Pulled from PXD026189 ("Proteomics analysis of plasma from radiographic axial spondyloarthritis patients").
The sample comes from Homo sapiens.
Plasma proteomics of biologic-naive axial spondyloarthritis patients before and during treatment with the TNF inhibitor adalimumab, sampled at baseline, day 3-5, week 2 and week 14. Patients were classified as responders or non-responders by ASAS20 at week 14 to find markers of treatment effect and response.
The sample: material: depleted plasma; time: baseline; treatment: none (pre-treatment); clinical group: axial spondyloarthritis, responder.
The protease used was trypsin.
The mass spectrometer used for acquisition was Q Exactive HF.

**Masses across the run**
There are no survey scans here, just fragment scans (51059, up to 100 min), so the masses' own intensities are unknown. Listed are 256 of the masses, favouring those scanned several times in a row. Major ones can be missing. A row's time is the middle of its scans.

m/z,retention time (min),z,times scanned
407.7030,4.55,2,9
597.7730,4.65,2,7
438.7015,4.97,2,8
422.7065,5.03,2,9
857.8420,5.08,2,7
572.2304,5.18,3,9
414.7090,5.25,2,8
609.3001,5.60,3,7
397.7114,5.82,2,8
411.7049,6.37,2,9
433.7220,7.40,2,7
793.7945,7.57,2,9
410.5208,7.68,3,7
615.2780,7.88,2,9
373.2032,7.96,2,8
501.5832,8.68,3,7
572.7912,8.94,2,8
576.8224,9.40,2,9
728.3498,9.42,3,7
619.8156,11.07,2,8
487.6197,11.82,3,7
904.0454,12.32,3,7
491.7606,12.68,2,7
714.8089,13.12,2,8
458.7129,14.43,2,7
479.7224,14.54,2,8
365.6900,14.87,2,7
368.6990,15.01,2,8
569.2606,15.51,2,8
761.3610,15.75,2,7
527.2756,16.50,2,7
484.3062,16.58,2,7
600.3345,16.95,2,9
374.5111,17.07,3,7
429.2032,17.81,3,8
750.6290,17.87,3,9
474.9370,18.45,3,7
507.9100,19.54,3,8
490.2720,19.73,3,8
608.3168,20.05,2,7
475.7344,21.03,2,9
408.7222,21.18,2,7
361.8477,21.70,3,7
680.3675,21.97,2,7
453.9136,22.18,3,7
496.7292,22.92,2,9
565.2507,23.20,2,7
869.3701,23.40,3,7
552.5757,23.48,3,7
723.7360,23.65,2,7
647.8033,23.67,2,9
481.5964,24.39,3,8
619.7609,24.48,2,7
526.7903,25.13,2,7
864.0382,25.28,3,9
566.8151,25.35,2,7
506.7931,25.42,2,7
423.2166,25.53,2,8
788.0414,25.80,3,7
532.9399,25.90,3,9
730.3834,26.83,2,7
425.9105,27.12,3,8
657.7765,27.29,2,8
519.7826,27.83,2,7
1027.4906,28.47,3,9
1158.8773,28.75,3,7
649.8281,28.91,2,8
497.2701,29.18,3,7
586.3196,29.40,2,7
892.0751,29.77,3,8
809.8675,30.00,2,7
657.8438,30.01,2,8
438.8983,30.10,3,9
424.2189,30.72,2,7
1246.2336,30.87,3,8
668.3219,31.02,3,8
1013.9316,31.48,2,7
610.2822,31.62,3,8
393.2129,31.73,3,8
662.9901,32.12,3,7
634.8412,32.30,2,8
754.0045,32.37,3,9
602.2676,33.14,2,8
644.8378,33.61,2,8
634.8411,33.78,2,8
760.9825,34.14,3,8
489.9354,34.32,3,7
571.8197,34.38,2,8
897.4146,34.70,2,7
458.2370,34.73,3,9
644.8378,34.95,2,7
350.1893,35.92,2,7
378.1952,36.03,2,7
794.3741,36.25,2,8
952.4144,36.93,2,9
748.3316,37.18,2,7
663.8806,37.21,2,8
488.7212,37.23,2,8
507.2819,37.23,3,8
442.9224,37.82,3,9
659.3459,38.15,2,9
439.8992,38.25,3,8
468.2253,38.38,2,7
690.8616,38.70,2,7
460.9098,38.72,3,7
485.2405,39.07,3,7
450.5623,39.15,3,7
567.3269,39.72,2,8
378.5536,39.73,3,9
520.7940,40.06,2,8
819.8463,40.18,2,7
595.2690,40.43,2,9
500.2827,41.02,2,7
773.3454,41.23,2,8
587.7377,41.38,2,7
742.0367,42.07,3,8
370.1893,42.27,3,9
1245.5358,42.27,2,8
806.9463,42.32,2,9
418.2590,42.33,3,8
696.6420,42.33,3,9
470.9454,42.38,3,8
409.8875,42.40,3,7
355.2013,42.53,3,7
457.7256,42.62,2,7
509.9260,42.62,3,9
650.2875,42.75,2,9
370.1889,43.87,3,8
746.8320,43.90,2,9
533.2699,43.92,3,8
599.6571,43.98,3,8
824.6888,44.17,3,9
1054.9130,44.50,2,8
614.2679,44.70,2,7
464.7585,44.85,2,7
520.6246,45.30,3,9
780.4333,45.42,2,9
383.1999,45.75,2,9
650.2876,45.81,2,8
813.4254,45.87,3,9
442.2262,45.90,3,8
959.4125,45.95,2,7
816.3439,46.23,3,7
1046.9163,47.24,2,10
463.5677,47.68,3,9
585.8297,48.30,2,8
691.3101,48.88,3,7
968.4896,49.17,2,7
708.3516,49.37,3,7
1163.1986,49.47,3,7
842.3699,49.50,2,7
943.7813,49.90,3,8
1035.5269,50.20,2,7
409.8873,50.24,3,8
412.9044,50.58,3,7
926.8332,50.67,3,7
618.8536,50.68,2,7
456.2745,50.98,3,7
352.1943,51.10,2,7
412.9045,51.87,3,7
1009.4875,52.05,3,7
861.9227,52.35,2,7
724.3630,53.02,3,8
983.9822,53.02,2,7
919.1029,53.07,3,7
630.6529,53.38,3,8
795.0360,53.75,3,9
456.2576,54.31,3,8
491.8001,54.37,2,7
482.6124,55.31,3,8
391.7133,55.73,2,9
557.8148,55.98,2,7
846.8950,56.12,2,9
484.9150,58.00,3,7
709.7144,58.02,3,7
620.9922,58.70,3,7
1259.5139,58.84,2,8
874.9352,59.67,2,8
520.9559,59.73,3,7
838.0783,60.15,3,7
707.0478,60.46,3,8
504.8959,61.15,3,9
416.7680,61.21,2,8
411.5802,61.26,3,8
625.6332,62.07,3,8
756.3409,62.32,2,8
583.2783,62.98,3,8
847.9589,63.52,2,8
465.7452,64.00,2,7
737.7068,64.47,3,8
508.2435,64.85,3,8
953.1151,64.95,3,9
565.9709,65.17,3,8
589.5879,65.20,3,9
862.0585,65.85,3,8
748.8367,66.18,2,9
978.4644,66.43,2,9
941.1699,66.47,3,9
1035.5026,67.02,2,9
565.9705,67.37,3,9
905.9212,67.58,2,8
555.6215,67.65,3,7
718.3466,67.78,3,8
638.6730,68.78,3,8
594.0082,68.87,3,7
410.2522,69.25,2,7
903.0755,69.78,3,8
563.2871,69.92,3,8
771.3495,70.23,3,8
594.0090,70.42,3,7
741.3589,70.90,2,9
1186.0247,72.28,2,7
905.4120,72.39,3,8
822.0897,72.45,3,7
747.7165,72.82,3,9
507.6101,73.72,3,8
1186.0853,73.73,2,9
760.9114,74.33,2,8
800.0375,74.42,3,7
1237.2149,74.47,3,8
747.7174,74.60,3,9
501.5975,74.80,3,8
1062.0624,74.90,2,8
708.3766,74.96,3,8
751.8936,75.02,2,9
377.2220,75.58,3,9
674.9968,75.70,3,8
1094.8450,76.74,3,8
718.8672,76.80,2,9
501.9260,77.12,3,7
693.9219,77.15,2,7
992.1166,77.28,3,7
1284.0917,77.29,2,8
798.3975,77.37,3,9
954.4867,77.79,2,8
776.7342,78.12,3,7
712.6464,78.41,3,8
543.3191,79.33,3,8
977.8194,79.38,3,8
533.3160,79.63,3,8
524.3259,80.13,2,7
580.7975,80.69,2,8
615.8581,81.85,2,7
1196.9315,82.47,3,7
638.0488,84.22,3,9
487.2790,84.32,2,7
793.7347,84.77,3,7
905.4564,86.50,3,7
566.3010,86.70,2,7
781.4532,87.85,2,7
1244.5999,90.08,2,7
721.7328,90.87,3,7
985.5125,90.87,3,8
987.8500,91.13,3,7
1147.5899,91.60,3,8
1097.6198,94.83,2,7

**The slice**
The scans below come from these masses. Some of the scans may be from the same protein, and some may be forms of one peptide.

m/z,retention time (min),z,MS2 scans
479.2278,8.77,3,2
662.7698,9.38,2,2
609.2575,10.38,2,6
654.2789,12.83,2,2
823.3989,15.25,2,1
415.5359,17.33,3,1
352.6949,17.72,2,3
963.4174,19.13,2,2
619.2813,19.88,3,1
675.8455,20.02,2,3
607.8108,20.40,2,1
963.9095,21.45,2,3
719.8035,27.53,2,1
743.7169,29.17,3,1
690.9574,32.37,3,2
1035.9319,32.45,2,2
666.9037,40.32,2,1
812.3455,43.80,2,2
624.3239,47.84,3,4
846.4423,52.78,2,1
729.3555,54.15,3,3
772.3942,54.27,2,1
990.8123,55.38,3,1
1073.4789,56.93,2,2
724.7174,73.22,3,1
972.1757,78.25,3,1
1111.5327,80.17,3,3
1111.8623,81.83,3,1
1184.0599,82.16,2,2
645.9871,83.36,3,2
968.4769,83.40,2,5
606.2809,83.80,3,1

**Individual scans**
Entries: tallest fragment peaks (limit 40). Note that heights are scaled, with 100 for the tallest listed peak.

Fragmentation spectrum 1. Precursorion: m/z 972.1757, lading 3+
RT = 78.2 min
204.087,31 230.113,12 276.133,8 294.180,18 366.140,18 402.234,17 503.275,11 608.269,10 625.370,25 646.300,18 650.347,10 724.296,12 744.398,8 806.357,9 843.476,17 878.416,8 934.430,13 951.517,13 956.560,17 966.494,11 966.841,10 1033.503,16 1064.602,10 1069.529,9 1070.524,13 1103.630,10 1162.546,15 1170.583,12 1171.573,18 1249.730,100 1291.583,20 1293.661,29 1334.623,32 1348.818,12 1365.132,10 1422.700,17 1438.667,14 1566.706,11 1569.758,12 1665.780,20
Sequences that fit:
1. SSNNPHSPIVEEFQVPYNKLQVIFK: fairly high
Protein: Complement C1s subcomponent (C1S, P09871)
Ions assigned:
1249.730: y10
625.370: y10 2+
1291.583: b12
1665.780: b15
646.300: b12 2+
294.180: y2
1033.503: b10
1162.546: b11
1438.667: b13
934.430: b9
724.296: b7
1348.818: y11
966.494: parent-NH3 3+
1566.706: b14
276.133: int(FQ)
744.398: int(PYNKLQ)

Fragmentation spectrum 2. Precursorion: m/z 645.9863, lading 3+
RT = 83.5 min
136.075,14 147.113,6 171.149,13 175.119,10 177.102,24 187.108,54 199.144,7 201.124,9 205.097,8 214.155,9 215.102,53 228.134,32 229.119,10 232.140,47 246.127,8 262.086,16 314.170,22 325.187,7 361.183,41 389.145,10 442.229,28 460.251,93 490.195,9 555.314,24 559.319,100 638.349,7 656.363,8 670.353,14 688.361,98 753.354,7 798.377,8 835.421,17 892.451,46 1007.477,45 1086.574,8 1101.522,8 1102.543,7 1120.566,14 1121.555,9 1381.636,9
Sequences that fit:
1. DVVQITC[+57.0215]LDGFEVVEGR: high
Protein: Complement C1s subcomponent (C1S, P09871)
Ions assigned:
559.319: y5
688.361: y6
460.251: y4
187.108: a2
215.102: b2
232.140: y2
892.451: y8
1007.477: y9
361.183: y3
228.134: int(VQ)
442.229: b4
177.102: int(GF-CO)
555.314: b5
314.170: b3
262.086: int(TC[+57.0215])
1120.566: y10
670.353: y6-H2O
171.149: int(VV-CO)
389.145: int(C[+57.0215]LD)
229.119: int(LD)
175.119: y1
490.195: int(TC[+57.0215]LD)
201.124: int(LD-CO)
1381.636: y12
1101.522: b10
798.377: b7-H2O
656.363: b6
205.097: int(GF)
1102.543: y10-H2O
199.144: int(VV)
638.349: b6-H2O

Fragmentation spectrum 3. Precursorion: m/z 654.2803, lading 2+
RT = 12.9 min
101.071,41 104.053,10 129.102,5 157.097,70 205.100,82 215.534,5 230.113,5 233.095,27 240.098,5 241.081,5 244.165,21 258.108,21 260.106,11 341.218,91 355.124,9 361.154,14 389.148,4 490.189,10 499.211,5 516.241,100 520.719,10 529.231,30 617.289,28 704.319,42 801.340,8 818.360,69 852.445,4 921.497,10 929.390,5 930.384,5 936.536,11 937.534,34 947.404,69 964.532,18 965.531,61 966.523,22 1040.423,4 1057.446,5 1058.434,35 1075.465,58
Sequences that fit:
1. TMQENSTPRED: high
Protein: Complement C1s subcomponent (C1S, P09871)
Ions assigned:
516.241: y4
205.100: a2
818.360: y7
947.404: y8
1075.465: y9
704.319: y6
101.071: immonium Q
1058.434: y9-NH3
529.231: y9-H2O 2+
617.289: y5
233.095: b2
258.108: int(QE)
361.154: b3
260.106: int(MQ)
104.053: immonium M
801.340: y7-NH3
240.098: int(QE-H2O)
930.384: y8-NH3
230.113: int(QE-CO)
499.211: y4-NH3
1057.446: y9-H2O
929.390: y8-H2O
389.148: int(MQE)

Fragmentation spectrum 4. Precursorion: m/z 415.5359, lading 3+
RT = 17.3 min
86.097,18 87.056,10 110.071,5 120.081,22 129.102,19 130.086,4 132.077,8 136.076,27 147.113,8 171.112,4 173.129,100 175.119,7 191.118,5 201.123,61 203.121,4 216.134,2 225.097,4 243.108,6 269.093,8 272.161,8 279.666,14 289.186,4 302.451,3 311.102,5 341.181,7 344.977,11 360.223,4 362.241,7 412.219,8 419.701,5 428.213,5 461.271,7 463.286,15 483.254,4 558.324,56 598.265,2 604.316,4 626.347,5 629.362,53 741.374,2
Sequences that fit:
1. NQFNDYTSKK: high
Protein: Cholinesterase (BCHE, P06276)
Ions assigned:
136.076: immonium Y
120.081: immonium F
129.102: y1-H2O
463.286: y4
87.056: a1
147.113: y1
362.241: y3
243.108: b2
419.701: y7-NH3 2+
428.213: y7 2+
626.347: y5
225.097: b2-H2O
130.086: y1-NH3
741.374: y6
Probable second peptide in the scan: SLAPTAAAK, charge 2, m/z 415.24; its peaks: b2 201.123, b3 272.161, y3 289.186, y4 360.223, y5 461.271, y6 558.324, y7 629.362

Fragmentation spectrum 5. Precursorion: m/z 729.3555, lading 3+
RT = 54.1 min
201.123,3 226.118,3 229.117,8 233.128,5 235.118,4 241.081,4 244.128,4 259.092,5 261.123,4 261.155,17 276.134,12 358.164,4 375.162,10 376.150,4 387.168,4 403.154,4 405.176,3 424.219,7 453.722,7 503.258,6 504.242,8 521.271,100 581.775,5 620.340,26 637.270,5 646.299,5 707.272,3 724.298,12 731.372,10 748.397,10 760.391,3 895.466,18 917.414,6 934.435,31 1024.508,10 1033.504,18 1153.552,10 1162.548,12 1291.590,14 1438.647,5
Relative to scan 1, the neutral mass is about 728.46 Da lighter. The peaks in common include scan 1's b7, b9, b10, b11, b12, b12 2+ and b13. Moved by the same mass: scan 1's y10 to 521.271 (y4 here).
Sequences that fit:
1. SSNNPHSPIVEEFQVPYNK: high
Protein: Complement C1s subcomponent (C1S, P09871)
Ions assigned:
521.271: y4
934.435: b9
620.340: y5
895.466: y7
1033.504: b10
261.155: y2
1291.590: b12
724.298: b7
1162.548: b11
276.134: int(FQ)
731.372: y6-NH3
748.397: y6
1024.508: y8
375.162: a4
1153.552: y9
504.242: y4-NH3
229.117: int(VE)
424.219: y3
503.258: y4-H2O
917.414: b9-NH3
646.299: b12 2+
233.128: int(PY-CO)
637.270: b6
259.092: int(EE)
581.775: b11 2+
1438.647: b13
261.123: int(PY)
403.154: b4
387.168: int(EFQ-H2O)
241.081: int(EE-H2O)
235.118: int(PH)
244.128: y2-NH3
201.123: int(VE-CO)
707.272: b7-NH3
405.176: int(EFQ)

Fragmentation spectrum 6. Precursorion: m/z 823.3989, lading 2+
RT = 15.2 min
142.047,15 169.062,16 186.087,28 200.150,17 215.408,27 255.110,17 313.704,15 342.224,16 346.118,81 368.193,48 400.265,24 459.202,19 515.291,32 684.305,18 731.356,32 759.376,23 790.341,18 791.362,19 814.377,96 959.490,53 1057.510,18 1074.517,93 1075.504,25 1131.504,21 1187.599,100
Sequences that fit:
1. GQC[+57.0215]IIN[+0.9840]SNKDDRPK: high
Protein: Afamin (AFM, P43652)
Ions assigned:
1187.599: y10
1074.517: y9
346.118: b3
959.490: y8
515.291: y4
186.087: b2
400.265: y3
1131.504: b10
459.202: b4
169.062: b2-NH3

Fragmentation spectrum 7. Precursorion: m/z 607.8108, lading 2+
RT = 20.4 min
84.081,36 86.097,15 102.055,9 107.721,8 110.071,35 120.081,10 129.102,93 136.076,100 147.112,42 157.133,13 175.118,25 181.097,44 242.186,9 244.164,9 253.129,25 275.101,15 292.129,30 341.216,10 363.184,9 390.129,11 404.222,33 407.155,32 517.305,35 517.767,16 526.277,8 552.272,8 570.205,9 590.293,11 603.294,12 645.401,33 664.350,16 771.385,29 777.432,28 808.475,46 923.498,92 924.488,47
Sequences that fit:
1. YQDYKITQR: high
Protein: Plasma kallikrein (KLKB1, P03952)
Ions assigned:
136.076: immonium Y
923.498: y7
808.475: y6
84.081: immonium K-NH3
517.305: y4
645.401: y5
404.222: y3
407.155: b3
292.129: b2
175.118: y1
517.767: y8-NH3 2+
86.097: immonium L/I
275.101: b2-NH3
390.129: b3-NH3
242.186: int(KI)
526.277: y8 2+

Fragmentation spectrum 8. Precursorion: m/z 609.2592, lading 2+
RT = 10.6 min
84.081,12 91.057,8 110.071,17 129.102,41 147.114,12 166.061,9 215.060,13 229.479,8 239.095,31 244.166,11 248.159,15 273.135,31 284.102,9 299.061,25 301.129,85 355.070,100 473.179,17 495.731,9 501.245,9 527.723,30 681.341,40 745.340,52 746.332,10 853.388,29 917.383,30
Sequences that fit:
1. YHGDPM[+15.9949]PC[+57.0215]PK: high
Protein: Complement C1s subcomponent (C1S, P09871)
Ions assigned:
301.129: b2
745.340: y6
129.102: y1-H2O
681.341: y6-CH4SO
273.135: a2
527.723: y9 2+
917.383: y8
853.388: y8-CH4SO
110.071: immonium H
473.179: b4
147.114: y1
84.081: immonium K-NH3
244.166: y2
501.245: y4

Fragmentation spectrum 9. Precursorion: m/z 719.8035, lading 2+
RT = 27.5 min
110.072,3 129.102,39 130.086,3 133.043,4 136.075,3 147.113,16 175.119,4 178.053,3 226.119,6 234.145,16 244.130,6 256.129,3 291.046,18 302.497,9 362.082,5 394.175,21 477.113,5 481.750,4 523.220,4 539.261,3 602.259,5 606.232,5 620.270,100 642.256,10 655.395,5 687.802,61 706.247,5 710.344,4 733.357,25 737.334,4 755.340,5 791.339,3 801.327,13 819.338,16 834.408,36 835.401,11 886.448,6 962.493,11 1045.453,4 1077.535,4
Sequences that fit:
1. C[+39.9949]M[+15.9949]ADKTLPEC[+57.0215]SK: fairly high
Protein: Afamin (AFM, P43652)
Ions assigned:
620.270: y5
687.802: parent-CH4SO 2+
129.102: y1-H2O
834.408: y7
733.357: y6
394.175: y3
291.046: b2
234.145: y2
819.338: b7
147.113: y1
801.327: b7-H2O
962.493: y8
642.256: b6-CH4SO
244.130: int(DK)
602.259: y5-H2O
362.082: b3
755.340: b7-CH4SO
706.247: b6
477.113: b4
481.750: y8 2+
523.220: y4
133.043: immonium C(cam)
1077.535: y9
1045.453: b9
539.261: y9 2+
130.086: y1-NH3
791.339: a7

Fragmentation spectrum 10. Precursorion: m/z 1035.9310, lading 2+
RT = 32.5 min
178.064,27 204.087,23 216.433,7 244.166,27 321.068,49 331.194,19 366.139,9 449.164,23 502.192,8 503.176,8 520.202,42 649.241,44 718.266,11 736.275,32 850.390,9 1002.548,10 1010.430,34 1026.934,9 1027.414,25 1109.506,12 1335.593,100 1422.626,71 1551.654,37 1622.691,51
Sequences that fit:
1. C[+57.0215]C[+57.0215]KAESPEVC[+57.0215]FNEESPK: high
Protein: Afamin (AFM, P43652)
Ions assigned:
1335.593: y11
1422.626: y12
1622.691: y14
321.068: b2
649.241: b5
520.202: b4
1551.654: y13
1010.430: y8
736.275: b6
244.166: y2
1027.414: parent-NH3 2+
449.164: b3
331.194: y3
1109.506: y9
718.266: b6-H2O
1026.934: parent-H2O 2+
850.390: y7
502.192: b4-H2O
503.176: b4-NH3

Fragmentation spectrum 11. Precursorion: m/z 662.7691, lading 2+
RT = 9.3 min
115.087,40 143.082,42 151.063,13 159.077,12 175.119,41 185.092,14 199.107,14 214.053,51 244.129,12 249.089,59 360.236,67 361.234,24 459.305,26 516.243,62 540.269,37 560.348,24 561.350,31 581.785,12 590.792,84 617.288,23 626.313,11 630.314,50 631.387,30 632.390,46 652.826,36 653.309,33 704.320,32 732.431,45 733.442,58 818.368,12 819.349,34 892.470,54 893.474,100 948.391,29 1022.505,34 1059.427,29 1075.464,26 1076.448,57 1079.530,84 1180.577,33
Relative to scan 3, this peptide measures about 16.98 Da heavier. The peaks in common include that scan's y4, y5 and y6.
Sequences that fit:
1. TM[+15.9949]QEN[+0.9840]STPRED: high
Protein: Complement C1s subcomponent (C1S, P09871)
Ions assigned:
516.243: y4
249.089: b2
1076.448: y9
819.349: y7
704.320: y6
1059.427: y9-NH3
948.391: y8
617.288: y5
185.092: b2-CH4SO

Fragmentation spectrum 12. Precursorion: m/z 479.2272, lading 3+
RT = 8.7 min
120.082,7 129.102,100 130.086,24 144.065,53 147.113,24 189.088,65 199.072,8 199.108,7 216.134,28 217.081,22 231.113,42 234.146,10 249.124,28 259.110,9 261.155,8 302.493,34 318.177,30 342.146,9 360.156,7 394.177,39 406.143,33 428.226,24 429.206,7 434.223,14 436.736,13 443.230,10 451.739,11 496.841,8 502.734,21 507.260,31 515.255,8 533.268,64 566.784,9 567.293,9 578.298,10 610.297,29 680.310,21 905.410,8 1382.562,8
Sequences that fit:
1. DTSKVM[+15.9949]NHIC[+57.0215]SK: high
Protein: Afamin (AFM, P43652)
Ions assigned:
129.102: y1-H2O
189.088: a2
394.177: y3
507.260: y4
610.297: y10 2+
216.134: y2-H2O
130.086: y1-NH3
147.113: y1
217.081: b2
502.734: y8 2+
234.146: y2
578.298: y10-CH4SO 2+
566.784: y9 2+
199.072: b2-H2O
905.410: y7

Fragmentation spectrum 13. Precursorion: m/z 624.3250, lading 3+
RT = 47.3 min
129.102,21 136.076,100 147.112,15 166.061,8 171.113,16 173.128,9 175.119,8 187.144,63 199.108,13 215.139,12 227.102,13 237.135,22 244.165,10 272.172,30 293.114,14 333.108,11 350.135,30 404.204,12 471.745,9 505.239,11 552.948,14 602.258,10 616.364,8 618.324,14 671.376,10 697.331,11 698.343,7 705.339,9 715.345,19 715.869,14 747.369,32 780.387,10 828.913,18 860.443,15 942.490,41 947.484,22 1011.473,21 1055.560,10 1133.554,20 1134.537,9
Sequences that fit:
1. TLPEC[+57.0215]SKLPNN[+0.9840]VLQEK: low
2. TLPEC[+57.0215]SKLPN[+0.9840]NVLQEK: very low
Positional isomers that this scan does not fully resolve.
Protein: Afamin (AFM, P43652)
Ions assigned, taking the likeliest candidate:
187.144: a2
942.490: y8
129.102: y1-H2O
715.345: int(PEC[+57.0215]SKL)
828.913: y14 2+
147.112: y1
618.324: parent-H2O 3+
552.948: y14 3+
715.869: y12 2+
215.139: b2
602.258: int(PEC[+57.0215]SK)
780.387: y13 2+
1055.560: y9
471.745: y8 2+
616.364: y5

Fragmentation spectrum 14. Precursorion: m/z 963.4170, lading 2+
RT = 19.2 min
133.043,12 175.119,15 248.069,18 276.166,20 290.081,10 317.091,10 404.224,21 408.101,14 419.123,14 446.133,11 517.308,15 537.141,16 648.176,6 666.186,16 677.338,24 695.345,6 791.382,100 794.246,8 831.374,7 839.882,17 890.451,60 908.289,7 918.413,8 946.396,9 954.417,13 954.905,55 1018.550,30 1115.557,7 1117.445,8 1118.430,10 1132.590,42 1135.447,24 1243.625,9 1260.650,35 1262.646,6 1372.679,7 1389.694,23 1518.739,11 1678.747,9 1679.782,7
Sequences that fit:
1. SC[+57.0215]C[+57.0215]EEQNKVNC[+57.0215]LQTR: high
Protein: Afamin (AFM, P43652)
Ions assigned:
791.382: y6
890.451: y7
954.905: parent-NH3 2+
1132.590: y9
1260.650: y10
1018.550: y8
1135.447: b9
677.338: y5
1389.694: y11
404.224: y3
276.166: y2
248.069: b2
839.882: y13 2+
666.186: b5
537.141: b4
517.308: y4
175.119: y1
419.123: int(C[+57.0215]EE)
408.101: b3
954.417: parent-H2O 2+
133.043: immonium C(cam)
1518.739: y12
290.081: int(C[+57.0215]E)
1118.430: b9-NH3
1243.625: y10-NH3
1678.747: y13
794.246: b6
1117.445: b9-H2O
1372.679: y11-NH3
908.289: b7
831.374: y13-NH3 2+
1115.557: y9-NH3
648.176: b5-H2O
695.345: y11 2+

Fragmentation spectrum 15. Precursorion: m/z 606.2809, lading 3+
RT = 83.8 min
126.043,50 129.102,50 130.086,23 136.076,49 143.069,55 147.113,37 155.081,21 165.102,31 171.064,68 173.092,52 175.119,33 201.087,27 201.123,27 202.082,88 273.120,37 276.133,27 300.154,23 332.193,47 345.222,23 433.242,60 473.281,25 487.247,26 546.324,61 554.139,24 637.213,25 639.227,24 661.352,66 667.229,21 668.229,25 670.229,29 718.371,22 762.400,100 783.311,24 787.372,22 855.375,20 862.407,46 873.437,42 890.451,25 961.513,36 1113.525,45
Sequences that fit:
1. SNALDIIFQTDLTGQK plus an iron(III) ion in place of three protons (+52.911 Da), site not determined: fairly high
Protein: Complement C1s subcomponent (C1S, P09871)
Ions assigned:
762.400: y7
202.082: b2
661.352: y6
546.324: y5
433.242: y4
129.102: y1-H2O
332.193: y3
873.437: y8-NH3
147.113: y1
273.120: b3
276.133: int(FQ)
890.451: y8
554.139: b5
639.227: a6
130.086: y1-NH3
667.229: b6

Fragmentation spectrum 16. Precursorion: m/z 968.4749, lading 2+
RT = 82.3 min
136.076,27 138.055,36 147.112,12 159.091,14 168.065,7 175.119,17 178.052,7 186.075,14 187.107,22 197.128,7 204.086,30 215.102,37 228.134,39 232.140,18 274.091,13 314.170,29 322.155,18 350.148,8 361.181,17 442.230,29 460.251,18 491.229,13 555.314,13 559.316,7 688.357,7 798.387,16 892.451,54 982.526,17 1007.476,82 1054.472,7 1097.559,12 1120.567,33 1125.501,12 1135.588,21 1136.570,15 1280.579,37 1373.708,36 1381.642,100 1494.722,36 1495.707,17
The same neutral mass as scan 2, at another charge. Recurring here: that scan's y3, y4, y5, y6, y8, y9, y10 and y12.
Sequences that fit:
1. DVVQITC[+57.0215]LDGFEVVEGR: high
Protein: Complement C1s subcomponent (C1S, P09871)
Ions assigned:
1381.642: y12
1007.476: y9
892.451: y8
228.134: int(VQ)
215.102: b2
1280.579: y11
1494.722: y13
1120.567: y10
442.230: b4
314.170: b3
187.107: a2
232.140: y2
460.251: y4
361.181: y3
175.119: y1
798.387: b7-H2O
555.314: b5
559.316: y5
688.357: y6

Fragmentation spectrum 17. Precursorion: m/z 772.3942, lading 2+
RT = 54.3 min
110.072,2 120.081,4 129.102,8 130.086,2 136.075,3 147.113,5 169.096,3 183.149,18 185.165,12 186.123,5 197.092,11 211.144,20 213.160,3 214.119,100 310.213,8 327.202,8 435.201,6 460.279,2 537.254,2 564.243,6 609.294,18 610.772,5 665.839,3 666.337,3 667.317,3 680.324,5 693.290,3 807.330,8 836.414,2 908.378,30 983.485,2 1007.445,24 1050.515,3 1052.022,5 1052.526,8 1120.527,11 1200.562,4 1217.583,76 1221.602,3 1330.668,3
Sequences that fit:
1. VNIPLVTNEEC[+57.0215]QK: high
Protein: Plasma kallikrein (KLKB1, P03952)
Ions assigned:
214.119: b2
1217.583: y10
908.378: y7
1007.445: y8
211.144: int(IP)
183.149: int(IP-CO)
609.294: y10 2+
185.165: int(LV-CO)
197.092: b2-NH3
1120.527: y9
129.102: y1-H2O
807.330: y6
310.213: int(PLV)
327.202: b3
435.201: y3
564.243: y4
186.123: a2
147.113: y1
1200.562: y10-NH3
213.160: int(LV)
693.290: y5
666.337: y11 2+ iso1
1330.668: y11
665.839: y11 2+
130.086: y1-NH3

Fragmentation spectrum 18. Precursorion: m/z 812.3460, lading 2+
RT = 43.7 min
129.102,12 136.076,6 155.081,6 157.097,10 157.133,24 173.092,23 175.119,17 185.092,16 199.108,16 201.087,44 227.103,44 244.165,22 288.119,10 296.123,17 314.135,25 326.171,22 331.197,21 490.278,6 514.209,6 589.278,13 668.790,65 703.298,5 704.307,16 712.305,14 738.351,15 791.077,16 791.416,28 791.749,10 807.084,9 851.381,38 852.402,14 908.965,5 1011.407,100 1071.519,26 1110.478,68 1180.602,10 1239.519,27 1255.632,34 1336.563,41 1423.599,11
Sequences that fit:
1. AESPEVC[+57.0215]FN[+0.9840]EESPK: high
Protein: Afamin (AFM, P43652)
Ions assigned:
1011.407: y8
1110.478: y9
668.790: y11 2+
227.103: int(PE)
201.087: b2
1336.563: y11
851.381: y7
1239.519: y10
314.135: int(ESP)
173.092: a2
326.171: int(PEV)
244.165: y2
331.197: y3
296.123: int(ESP-H2O)
199.108: int(PE-CO)
185.092: int(SP)
704.307: y6
712.305: y12 2+
589.278: y5
129.102: y1-H2O
1423.599: y12
288.119: b3
157.097: int(SP-CO)
514.209: b5
703.298: y12-H2O 2+

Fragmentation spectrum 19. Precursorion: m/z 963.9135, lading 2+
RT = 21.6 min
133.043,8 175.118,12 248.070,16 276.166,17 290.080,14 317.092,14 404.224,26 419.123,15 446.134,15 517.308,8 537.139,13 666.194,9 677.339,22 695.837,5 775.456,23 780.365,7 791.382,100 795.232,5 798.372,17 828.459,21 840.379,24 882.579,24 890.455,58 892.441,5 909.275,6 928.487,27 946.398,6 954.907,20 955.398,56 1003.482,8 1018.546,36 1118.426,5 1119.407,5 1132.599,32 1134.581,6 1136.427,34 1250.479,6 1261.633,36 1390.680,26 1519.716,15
Compared with scan 14, the neutral mass is about 0.99 Da heavier. Shared peaks include scan 14's y2, y3, y4, y5, y6, y7, y8 and y9. Shifted by that mass: that scan's b6 to 795.232, b7 to 909.275, b9 to 1136.427, y10 to 1261.633, y11 to 1390.680.
Sequences that fit:
1. SC[+57.0215]C[+57.0215]EEQ[+0.9840]NKVNC[+57.0215]LQTR: high
Protein: Afamin (AFM, P43652)
Ions assigned:
791.382: y6
890.455: y7
955.398: parent-NH3 2+
1261.633: y10
1018.546: y8
1136.427: b9
1132.599: y9
404.224: y3
1390.680: y11
840.379: y13 2+
677.339: y5
954.907: parent-H2O 2+
276.166: y2
248.070: b2
419.123: int(C[+57.0215]EE)
1519.716: y12
290.080: int(C[+57.0215]E)
537.139: b4
175.118: y1
666.194: b5
133.043: immonium C(cam)
517.308: y4
909.275: b7
1250.479: b10
695.837: y11 2+
1119.407: b9-NH3
1118.426: b9-H2O
795.232: b6

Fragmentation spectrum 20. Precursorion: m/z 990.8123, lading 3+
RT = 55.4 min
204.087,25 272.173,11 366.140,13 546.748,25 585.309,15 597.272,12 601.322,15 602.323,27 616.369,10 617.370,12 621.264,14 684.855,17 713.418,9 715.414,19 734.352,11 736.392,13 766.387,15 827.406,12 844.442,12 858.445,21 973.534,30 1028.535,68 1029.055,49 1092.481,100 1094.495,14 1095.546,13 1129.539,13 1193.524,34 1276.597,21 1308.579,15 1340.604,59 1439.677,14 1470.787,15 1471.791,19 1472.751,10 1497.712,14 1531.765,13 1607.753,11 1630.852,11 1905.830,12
Sequences that fit:
1. EVKVEKPTADAEAYVFTPNM[+15.9949]IC[+57.0215]AGGEK: fairly high
Protein: Complement C1s subcomponent (C1S, P09871)
Ions assigned:
1092.481: y10
1340.604: y12
1193.524: y11
546.748: y10 2+
1276.597: y12-CH4SO
684.855: b13 2+
766.387: b14 2+
1439.677: y13
621.264: y6
1129.539: y11-CH4SO
1531.765: b14
597.272: y11 2+
734.352: y7
1630.852: b15
713.418: b6

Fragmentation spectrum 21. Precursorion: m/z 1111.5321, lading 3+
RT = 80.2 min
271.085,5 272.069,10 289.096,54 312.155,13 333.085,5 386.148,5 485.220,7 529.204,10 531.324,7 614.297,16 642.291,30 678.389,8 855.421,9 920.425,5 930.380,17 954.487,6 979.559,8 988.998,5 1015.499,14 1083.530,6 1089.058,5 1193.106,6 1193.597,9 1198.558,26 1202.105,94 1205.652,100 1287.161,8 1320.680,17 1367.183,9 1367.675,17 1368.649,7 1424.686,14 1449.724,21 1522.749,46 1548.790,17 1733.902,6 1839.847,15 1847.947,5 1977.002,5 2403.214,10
Sequences that fit:
1. C[+57.0215]QPVDC[+57.0215]GIPESIENGKVEDPESTLFGSVIR: high
Protein: Complement C1s subcomponent (C1S, P09871)
Ions assigned:
1205.652: y11
1202.105: y22 2+
289.096: b2
1522.749: y28 2+
642.291: int(PVDC[+57.0215]GI)
1449.724: y13
1320.680: y12
930.380: b8
1548.790: y14
1367.675: y25 2+ iso1
1424.686: y26 2+
1015.499: y28 3+
312.155: int(PVD)
529.204: int(PVDC[+57.0215]G)
2403.214: y22
272.069: b2-NH3
1193.597: y22-NH3 2+
1367.183: y25 2+
678.389: y6
979.559: y9
1287.161: y24 2+
485.220: b4
531.324: y5
1733.902: y16
1193.106: y22-H2O 2+
386.148: b3
271.085: b2-H2O
1089.058: y20 2+
1847.947: y17
988.998: y18 2+
1977.002: y18
333.085: int(DC[+57.0215]G)

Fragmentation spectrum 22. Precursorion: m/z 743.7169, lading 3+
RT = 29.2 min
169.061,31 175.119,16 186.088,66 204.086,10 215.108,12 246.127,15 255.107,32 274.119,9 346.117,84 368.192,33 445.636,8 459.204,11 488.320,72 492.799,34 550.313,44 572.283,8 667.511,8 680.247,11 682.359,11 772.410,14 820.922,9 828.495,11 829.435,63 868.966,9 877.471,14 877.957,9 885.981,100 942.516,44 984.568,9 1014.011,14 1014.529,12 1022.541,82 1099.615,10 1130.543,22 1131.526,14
Relative to scan 6, this peptide measures about 583.35 Da heavier. Shared peaks include scan 6's b2, b3 and b4.
Sequences that fit:
1. GQC[+57.0215]IINSNKDDRPKDLSLR: high
Protein: Afamin (AFM, P43652)
Ions assigned:
885.981: y15 2+
346.117: b3
1022.541: y17 2+
488.320: y4
186.088: b2
829.435: y14 2+
550.313: y9 2+
942.516: y16 2+
492.799: y8 2+
169.061: b2-NH3
1130.543: b10
175.119: y1
1014.011: y17-NH3 2+
877.471: y15-NH3 2+
772.410: y13 2+
828.495: y7
459.204: b4
1099.615: y9
820.922: y14-NH3 2+
572.283: b5

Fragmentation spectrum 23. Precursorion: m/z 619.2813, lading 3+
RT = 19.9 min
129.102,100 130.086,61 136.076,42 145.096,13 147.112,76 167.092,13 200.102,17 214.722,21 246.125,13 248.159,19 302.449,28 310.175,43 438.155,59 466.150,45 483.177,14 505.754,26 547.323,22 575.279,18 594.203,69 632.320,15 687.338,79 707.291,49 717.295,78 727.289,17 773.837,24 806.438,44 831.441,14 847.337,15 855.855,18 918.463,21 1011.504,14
Sequences that fit:
1. [-17.0265]-QC[+57.0215]GHQISAC[+57.0215]HRDIYK: high
Protein: Plasma kallikrein (KLKB1, P03952)
Ions assigned:
129.102: y1-H2O
687.338: y11-NH3 2+
717.295: b12 2+
147.112: y1
594.203: b5
130.086: y1-NH3
438.155: a4
707.291: b6
466.150: b4
310.175: y2
136.076: immonium Y
773.837: b13 2+
575.279: y9 2+
847.337: b8-H2O
483.177: int(C[+57.0215]GHQ)
831.441: y6

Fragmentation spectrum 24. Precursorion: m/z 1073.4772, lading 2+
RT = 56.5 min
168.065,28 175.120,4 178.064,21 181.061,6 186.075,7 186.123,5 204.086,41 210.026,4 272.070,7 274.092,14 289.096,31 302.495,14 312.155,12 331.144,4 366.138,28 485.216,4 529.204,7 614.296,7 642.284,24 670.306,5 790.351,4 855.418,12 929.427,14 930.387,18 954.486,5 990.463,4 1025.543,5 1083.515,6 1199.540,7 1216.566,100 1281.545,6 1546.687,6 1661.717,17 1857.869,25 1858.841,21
Relative to scan 21, this peptide measures about 1186.63 Da lighter. Shared peaks include that scan's b2, b4 and b8. Shifted by that mass, divided by the ion's charge: that scan's y18 to 790.351 (y7 here), y22 to 1216.566 (y11 here), y28 2+ to 929.427 (y17 2+ here).
Sequences that fit:
1. C[+57.0215]QPVDC[+57.0215]GIPESIENGKVED: fairly high
Protein: Complement C1s subcomponent (C1S, P09871)
Ions assigned:
1216.566: y11
289.096: b2
1857.869: y17
930.387: b8
1661.717: y15
929.427: y17 2+
312.155: int(PVD)
272.070: b2-NH3
529.204: int(PVDC[+57.0215]G)
1199.540: y11-NH3
1546.687: y14
670.306: int(PESIEN)
186.123: int(GK)
790.351: y7
990.463: y9
331.144: int(C[+57.0215]GI)
485.216: b4

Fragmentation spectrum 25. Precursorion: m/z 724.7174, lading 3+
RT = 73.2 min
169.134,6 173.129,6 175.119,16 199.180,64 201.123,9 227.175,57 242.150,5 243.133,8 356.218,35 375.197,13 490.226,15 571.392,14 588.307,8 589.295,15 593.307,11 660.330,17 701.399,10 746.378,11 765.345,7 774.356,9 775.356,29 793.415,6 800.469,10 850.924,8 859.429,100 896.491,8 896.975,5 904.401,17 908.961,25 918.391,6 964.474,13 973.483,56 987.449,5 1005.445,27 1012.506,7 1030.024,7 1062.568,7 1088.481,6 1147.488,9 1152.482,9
Sequences that fit:
1. LLEVPEGRTN[+0.9840]FDNDIALVR: fairly high
Protein: Complement C1s subcomponent (C1S, P09871)
Ions assigned:
859.429: y15 2+
199.180: a2
227.175: b2
973.483: y17 2+
356.218: b3
908.961: y16 2+
175.119: y1
589.295: y10 2+
571.392: y5
964.474: y17-H2O 2+
746.378: y13 2+
800.469: y7
243.133: int(LE)
1030.024: y18 2+

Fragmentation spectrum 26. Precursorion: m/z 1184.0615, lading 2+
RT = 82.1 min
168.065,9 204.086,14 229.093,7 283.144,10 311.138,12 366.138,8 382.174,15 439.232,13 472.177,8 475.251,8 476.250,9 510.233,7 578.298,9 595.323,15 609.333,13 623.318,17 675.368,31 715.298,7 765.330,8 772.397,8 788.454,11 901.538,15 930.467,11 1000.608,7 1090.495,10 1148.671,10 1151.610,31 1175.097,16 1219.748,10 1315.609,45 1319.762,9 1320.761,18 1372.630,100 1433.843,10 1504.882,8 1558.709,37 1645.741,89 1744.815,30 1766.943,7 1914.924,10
Sequences that fit:
1. FYAAGLVSWGPQC[+57.0215]GTYGLYTR: high
Protein: Complement C1s subcomponent (C1S, P09871)
Ions assigned:
1372.630: y12
1645.741: y14
1315.609: y11
1558.709: y13
1744.815: y15
623.318: b6
382.174: b3
595.323: a6
609.333: y5
439.232: y3
311.138: b2
930.467: y8
1090.495: y9
283.144: a2
1914.924: y17
772.397: y6
510.233: b5

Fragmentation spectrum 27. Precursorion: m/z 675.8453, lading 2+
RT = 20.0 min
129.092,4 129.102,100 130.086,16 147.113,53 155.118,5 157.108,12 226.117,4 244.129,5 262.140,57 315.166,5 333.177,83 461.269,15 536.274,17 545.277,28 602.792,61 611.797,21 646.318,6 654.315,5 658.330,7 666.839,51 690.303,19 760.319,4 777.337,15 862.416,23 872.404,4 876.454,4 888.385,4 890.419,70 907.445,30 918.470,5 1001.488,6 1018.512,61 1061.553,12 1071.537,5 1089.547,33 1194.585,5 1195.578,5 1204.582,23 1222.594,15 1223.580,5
Sequences that fit:
1. RPC[+57.0215]FESLKADK: high
Protein: Afamin (AFM, P43652)
Ions assigned:
129.102: y1-H2O
333.177: y3
890.419: b7
1018.512: b8
602.792: b10 2+
262.140: y2
147.113: y1
666.839: parent-H2O 2+
1089.547: b9
545.277: b9 2+
1204.582: b10
690.303: b5
536.274: b9-H2O 2+
130.086: y1-NH3
777.337: b6
461.269: y4
1061.553: a9
1001.488: b8-NH3
1071.537: b9-H2O
315.166: y3-H2O
244.129: y2-H2O
1194.585: y10
872.404: b7-H2O

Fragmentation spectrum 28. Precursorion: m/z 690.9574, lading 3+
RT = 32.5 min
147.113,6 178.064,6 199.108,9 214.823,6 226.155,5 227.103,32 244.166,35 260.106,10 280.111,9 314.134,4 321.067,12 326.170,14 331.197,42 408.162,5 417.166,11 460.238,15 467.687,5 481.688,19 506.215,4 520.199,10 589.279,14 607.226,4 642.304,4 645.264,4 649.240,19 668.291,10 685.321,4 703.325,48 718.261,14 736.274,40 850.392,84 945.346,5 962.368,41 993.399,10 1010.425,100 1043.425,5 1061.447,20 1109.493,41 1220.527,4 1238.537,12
The same neutral mass as scan 10, at another charge and at about the same time. The peaks in common include that scan's b4, b5, b6, y2, y3, y7, y8 and y9.
Sequences that fit:
1. C[+57.0215]C[+57.0215]KAESPEVC[+57.0215]FNEESPK: high
Protein: Afamin (AFM, P43652)
Ions assigned:
1010.425: y8
850.392: y7
703.325: y6
331.197: y3
1109.493: y9
962.368: b8
736.274: b6
244.166: y2
227.103: int(PE)
1061.447: b9
649.240: b5
481.688: b8 2+
460.238: y4
718.261: b6-H2O
589.279: y5
326.170: int(PEV)
1238.537: y10
321.067: b2
417.166: b7 2+
993.399: y8-NH3
520.199: b4
260.106: int(VC[+57.0215])
668.291: y11 2+
199.108: int(PE-CO)
147.113: y1
408.162: b7-H2O 2+
945.346: b8-NH3
226.155: y2-H2O
1043.425: b9-H2O
1220.527: y10-H2O
314.134: int(ESP)
685.321: y6-H2O

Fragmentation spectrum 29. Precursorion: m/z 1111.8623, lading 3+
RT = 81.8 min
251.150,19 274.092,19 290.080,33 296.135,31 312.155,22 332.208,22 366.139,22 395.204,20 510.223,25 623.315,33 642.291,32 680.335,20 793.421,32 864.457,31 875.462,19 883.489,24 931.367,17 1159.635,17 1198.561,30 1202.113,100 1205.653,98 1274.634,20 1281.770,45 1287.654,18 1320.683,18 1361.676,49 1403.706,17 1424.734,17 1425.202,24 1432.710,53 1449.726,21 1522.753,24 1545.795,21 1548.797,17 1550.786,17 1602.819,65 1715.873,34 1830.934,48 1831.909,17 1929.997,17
Relative to scan 21, the neutral mass is about 0.99 Da heavier. Shared peaks include that scan's y11, y12, y13, y14, y22 2+ and y28 2+. Moved by the same mass: that scan's b2 to 290.080, b8 to 931.367.
Sequences that fit:
1. C[+57.0215]Q[+0.9840]PVDC[+57.0215]GIPESIENGKVEDPESTLFGSVIR: low
Protein: Complement C1s subcomponent (C1S, P09871), if the peptide is right
Ions assigned:
1202.113: y22 2+
1205.653: y11
1432.710: y13-NH3
1830.934: y17-NH3
290.080: b2
642.291: int(PVDC[+57.0215]GI)
1522.753: y28 2+
312.155: int(PVD)
1449.726: y13
1320.683: y12
1548.797: y14
931.367: b8

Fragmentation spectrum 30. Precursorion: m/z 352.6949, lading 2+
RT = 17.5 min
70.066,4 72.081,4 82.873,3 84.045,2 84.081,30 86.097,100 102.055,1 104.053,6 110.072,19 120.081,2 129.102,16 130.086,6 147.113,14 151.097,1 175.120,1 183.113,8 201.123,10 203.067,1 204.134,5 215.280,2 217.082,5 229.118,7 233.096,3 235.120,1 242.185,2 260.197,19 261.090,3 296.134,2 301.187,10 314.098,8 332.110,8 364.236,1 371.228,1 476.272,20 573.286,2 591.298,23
Sequences that fit: no peptide assigned

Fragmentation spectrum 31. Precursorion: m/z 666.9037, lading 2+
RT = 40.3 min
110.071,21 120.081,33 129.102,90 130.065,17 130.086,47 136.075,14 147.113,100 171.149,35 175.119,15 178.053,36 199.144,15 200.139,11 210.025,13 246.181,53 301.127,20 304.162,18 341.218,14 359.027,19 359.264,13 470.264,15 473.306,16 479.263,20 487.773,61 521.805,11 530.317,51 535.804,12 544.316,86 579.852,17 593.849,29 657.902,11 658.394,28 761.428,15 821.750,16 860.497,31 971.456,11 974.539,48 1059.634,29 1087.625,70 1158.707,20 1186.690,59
Sequences that fit:
1. KTDRFLVNLVK: high
Protein: Afamin (AFM, P43652)
Ions assigned:
147.113: y1
129.102: y1-H2O
544.316: b9 2+
1087.625: b9
487.773: b8 2+
1186.690: b10
246.181: y2
974.539: b8
130.086: y1-NH3
120.081: immonium F
860.497: b7
1059.634: a9
593.849: b10 2+
658.394: parent-NH3 2+
479.263: b8-NH3 2+
473.306: y4
761.428: b6
359.264: y3
535.804: b9-NH3 2+
657.902: parent-H2O 2+

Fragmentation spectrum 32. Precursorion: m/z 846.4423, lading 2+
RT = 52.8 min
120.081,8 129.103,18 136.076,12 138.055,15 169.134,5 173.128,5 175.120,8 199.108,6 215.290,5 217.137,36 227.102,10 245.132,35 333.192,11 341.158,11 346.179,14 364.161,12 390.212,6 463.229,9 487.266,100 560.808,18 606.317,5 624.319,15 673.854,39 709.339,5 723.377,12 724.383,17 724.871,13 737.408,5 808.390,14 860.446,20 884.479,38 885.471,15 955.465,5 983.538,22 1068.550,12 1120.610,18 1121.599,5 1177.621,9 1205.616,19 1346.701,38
Sequences that fit:
1. MLTPEHVFIHPGWK: high
Protein: Complement C1s subcomponent (C1S, P09871)
Ions assigned:
487.266: y4
673.854: y11 2+
1346.701: y11
884.479: y7
217.137: a2
245.132: b2
983.538: y8
1205.616: b10
129.103: y1-H2O
560.808: y9 2+
1120.610: y9
724.383: y12 2+
624.319: y5
808.390: b7
346.179: b3
364.161: int(PEH)
1068.550: b9
333.192: y2
227.102: int(PE)
463.229: int(PEHV)
1177.621: a10
120.081: immonium F
390.212: y3
199.108: int(TP)
709.339: b6
955.465: b8
737.408: y6

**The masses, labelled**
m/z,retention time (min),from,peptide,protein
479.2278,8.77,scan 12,DTSKVM[+15.9949]NHIC[+57.0215]SK,AFM
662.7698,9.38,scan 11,TM[+15.9949]QEN[+0.9840]STPRED,C1S
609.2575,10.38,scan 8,YHGDPM[+15.9949]PC[+57.0215]PK,C1S
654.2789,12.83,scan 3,TMQENSTPRED,C1S
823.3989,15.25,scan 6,GQC[+57.0215]IIN[+0.9840]SNKDDRPK,AFM
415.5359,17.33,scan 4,NQFNDYTSKK,BCHE
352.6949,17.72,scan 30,unassigned,-
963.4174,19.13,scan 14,SC[+57.0215]C[+57.0215]EEQNKVNC[+57.0215]LQTR,AFM
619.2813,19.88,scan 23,[-17.0265]-QC[+57.0215]GHQISAC[+57.0215]HRDIYK,KLKB1
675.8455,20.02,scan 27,RPC[+57.0215]FESLKADK,AFM
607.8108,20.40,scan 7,YQDYKITQR,KLKB1
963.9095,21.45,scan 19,SC[+57.0215]C[+57.0215]EEQ[+0.9840]NKVNC[+57.0215]LQTR,AFM
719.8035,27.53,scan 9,C[+39.9949]M[+15.9949]ADKTLPEC[+57.0215]SK,AFM
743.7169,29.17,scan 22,GQC[+57.0215]IINSNKDDRPKDLSLR,AFM
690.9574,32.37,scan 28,C[+57.0215]C[+57.0215]KAESPEVC[+57.0215]FNEESPK,AFM
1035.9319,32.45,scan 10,C[+57.0215]C[+57.0215]KAESPEVC[+57.0215]FNEESPK,AFM
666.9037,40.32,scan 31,KTDRFLVNLVK,AFM
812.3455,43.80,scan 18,AESPEVC[+57.0215]FN[+0.9840]EESPK,AFM
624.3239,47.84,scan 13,TLPEC[+57.0215]SKLPNN[+0.9840]VLQEK (site uncertain),AFM
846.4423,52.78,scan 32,MLTPEHVFIHPGWK,C1S
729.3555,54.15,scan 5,SSNNPHSPIVEEFQVPYNK,C1S
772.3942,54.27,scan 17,VNIPLVTNEEC[+57.0215]QK,KLKB1
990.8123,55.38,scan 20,EVKVEKPTADAEAYVFTPNM[+15.9949]IC[+57.0215]AGGEK,C1S
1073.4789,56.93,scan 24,C[+57.0215]QPVDC[+57.0215]GIPESIENGKVED,C1S
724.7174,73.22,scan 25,LLEVPEGRTN[+0.9840]FDNDIALVR,C1S
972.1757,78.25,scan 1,SSNNPHSPIVEEFQVPYNKLQVIFK,C1S
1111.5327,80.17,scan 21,C[+57.0215]QPVDC[+57.0215]GIPESIENGKVEDPESTLFGSVIR,C1S
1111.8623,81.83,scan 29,C[+57.0215]Q[+0.9840]PVDC[+57.0215]GIPESIENGKVEDPESTLFGSVIR (uncertain),"C1S, if the peptide is right"
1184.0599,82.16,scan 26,FYAAGLVSWGPQC[+57.0215]GTYGLYTR,C1S
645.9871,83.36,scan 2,DVVQITC[+57.0215]LDGFEVVEGR,C1S
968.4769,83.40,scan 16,DVVQITC[+57.0215]LDGFEVVEGR,C1S
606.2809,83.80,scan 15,SNALDIIFQTDLTGQK with an iron(III) ion in place of three protons (+52.911 Da); the site is not settled,C1S

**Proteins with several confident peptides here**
- Scans 1, 2, 3, 5, 8, 11, 15, 16, 20, 21, 24, 25, 26 and 32: 12 peptides of Complement C1s subcomponent (C1S, P09871). These scans cover residues 87-111, 265-280, 287-296, 315-331, 354-383, 502-534, 597-623, 647-667 and 678-688 of its 688 residues. Scan 29 may belong here too.
- Scans 6, 9, 10, 12, 13, 14, 18, 19, 22, 27, 28 and 31: 10 peptides of Afamin (AFM, P43652). These scans cover residues 77-97, 191-205, 280-291, 311-329, 507-517, 546-556 and 580-596 of its 599 residues.
- Scans 7, 17 and 23: 3 peptides of Plasma kallikrein (KLKB1, P03952). These scans cover residues 103-117, 538-550 and 552-560 of its 638 residues.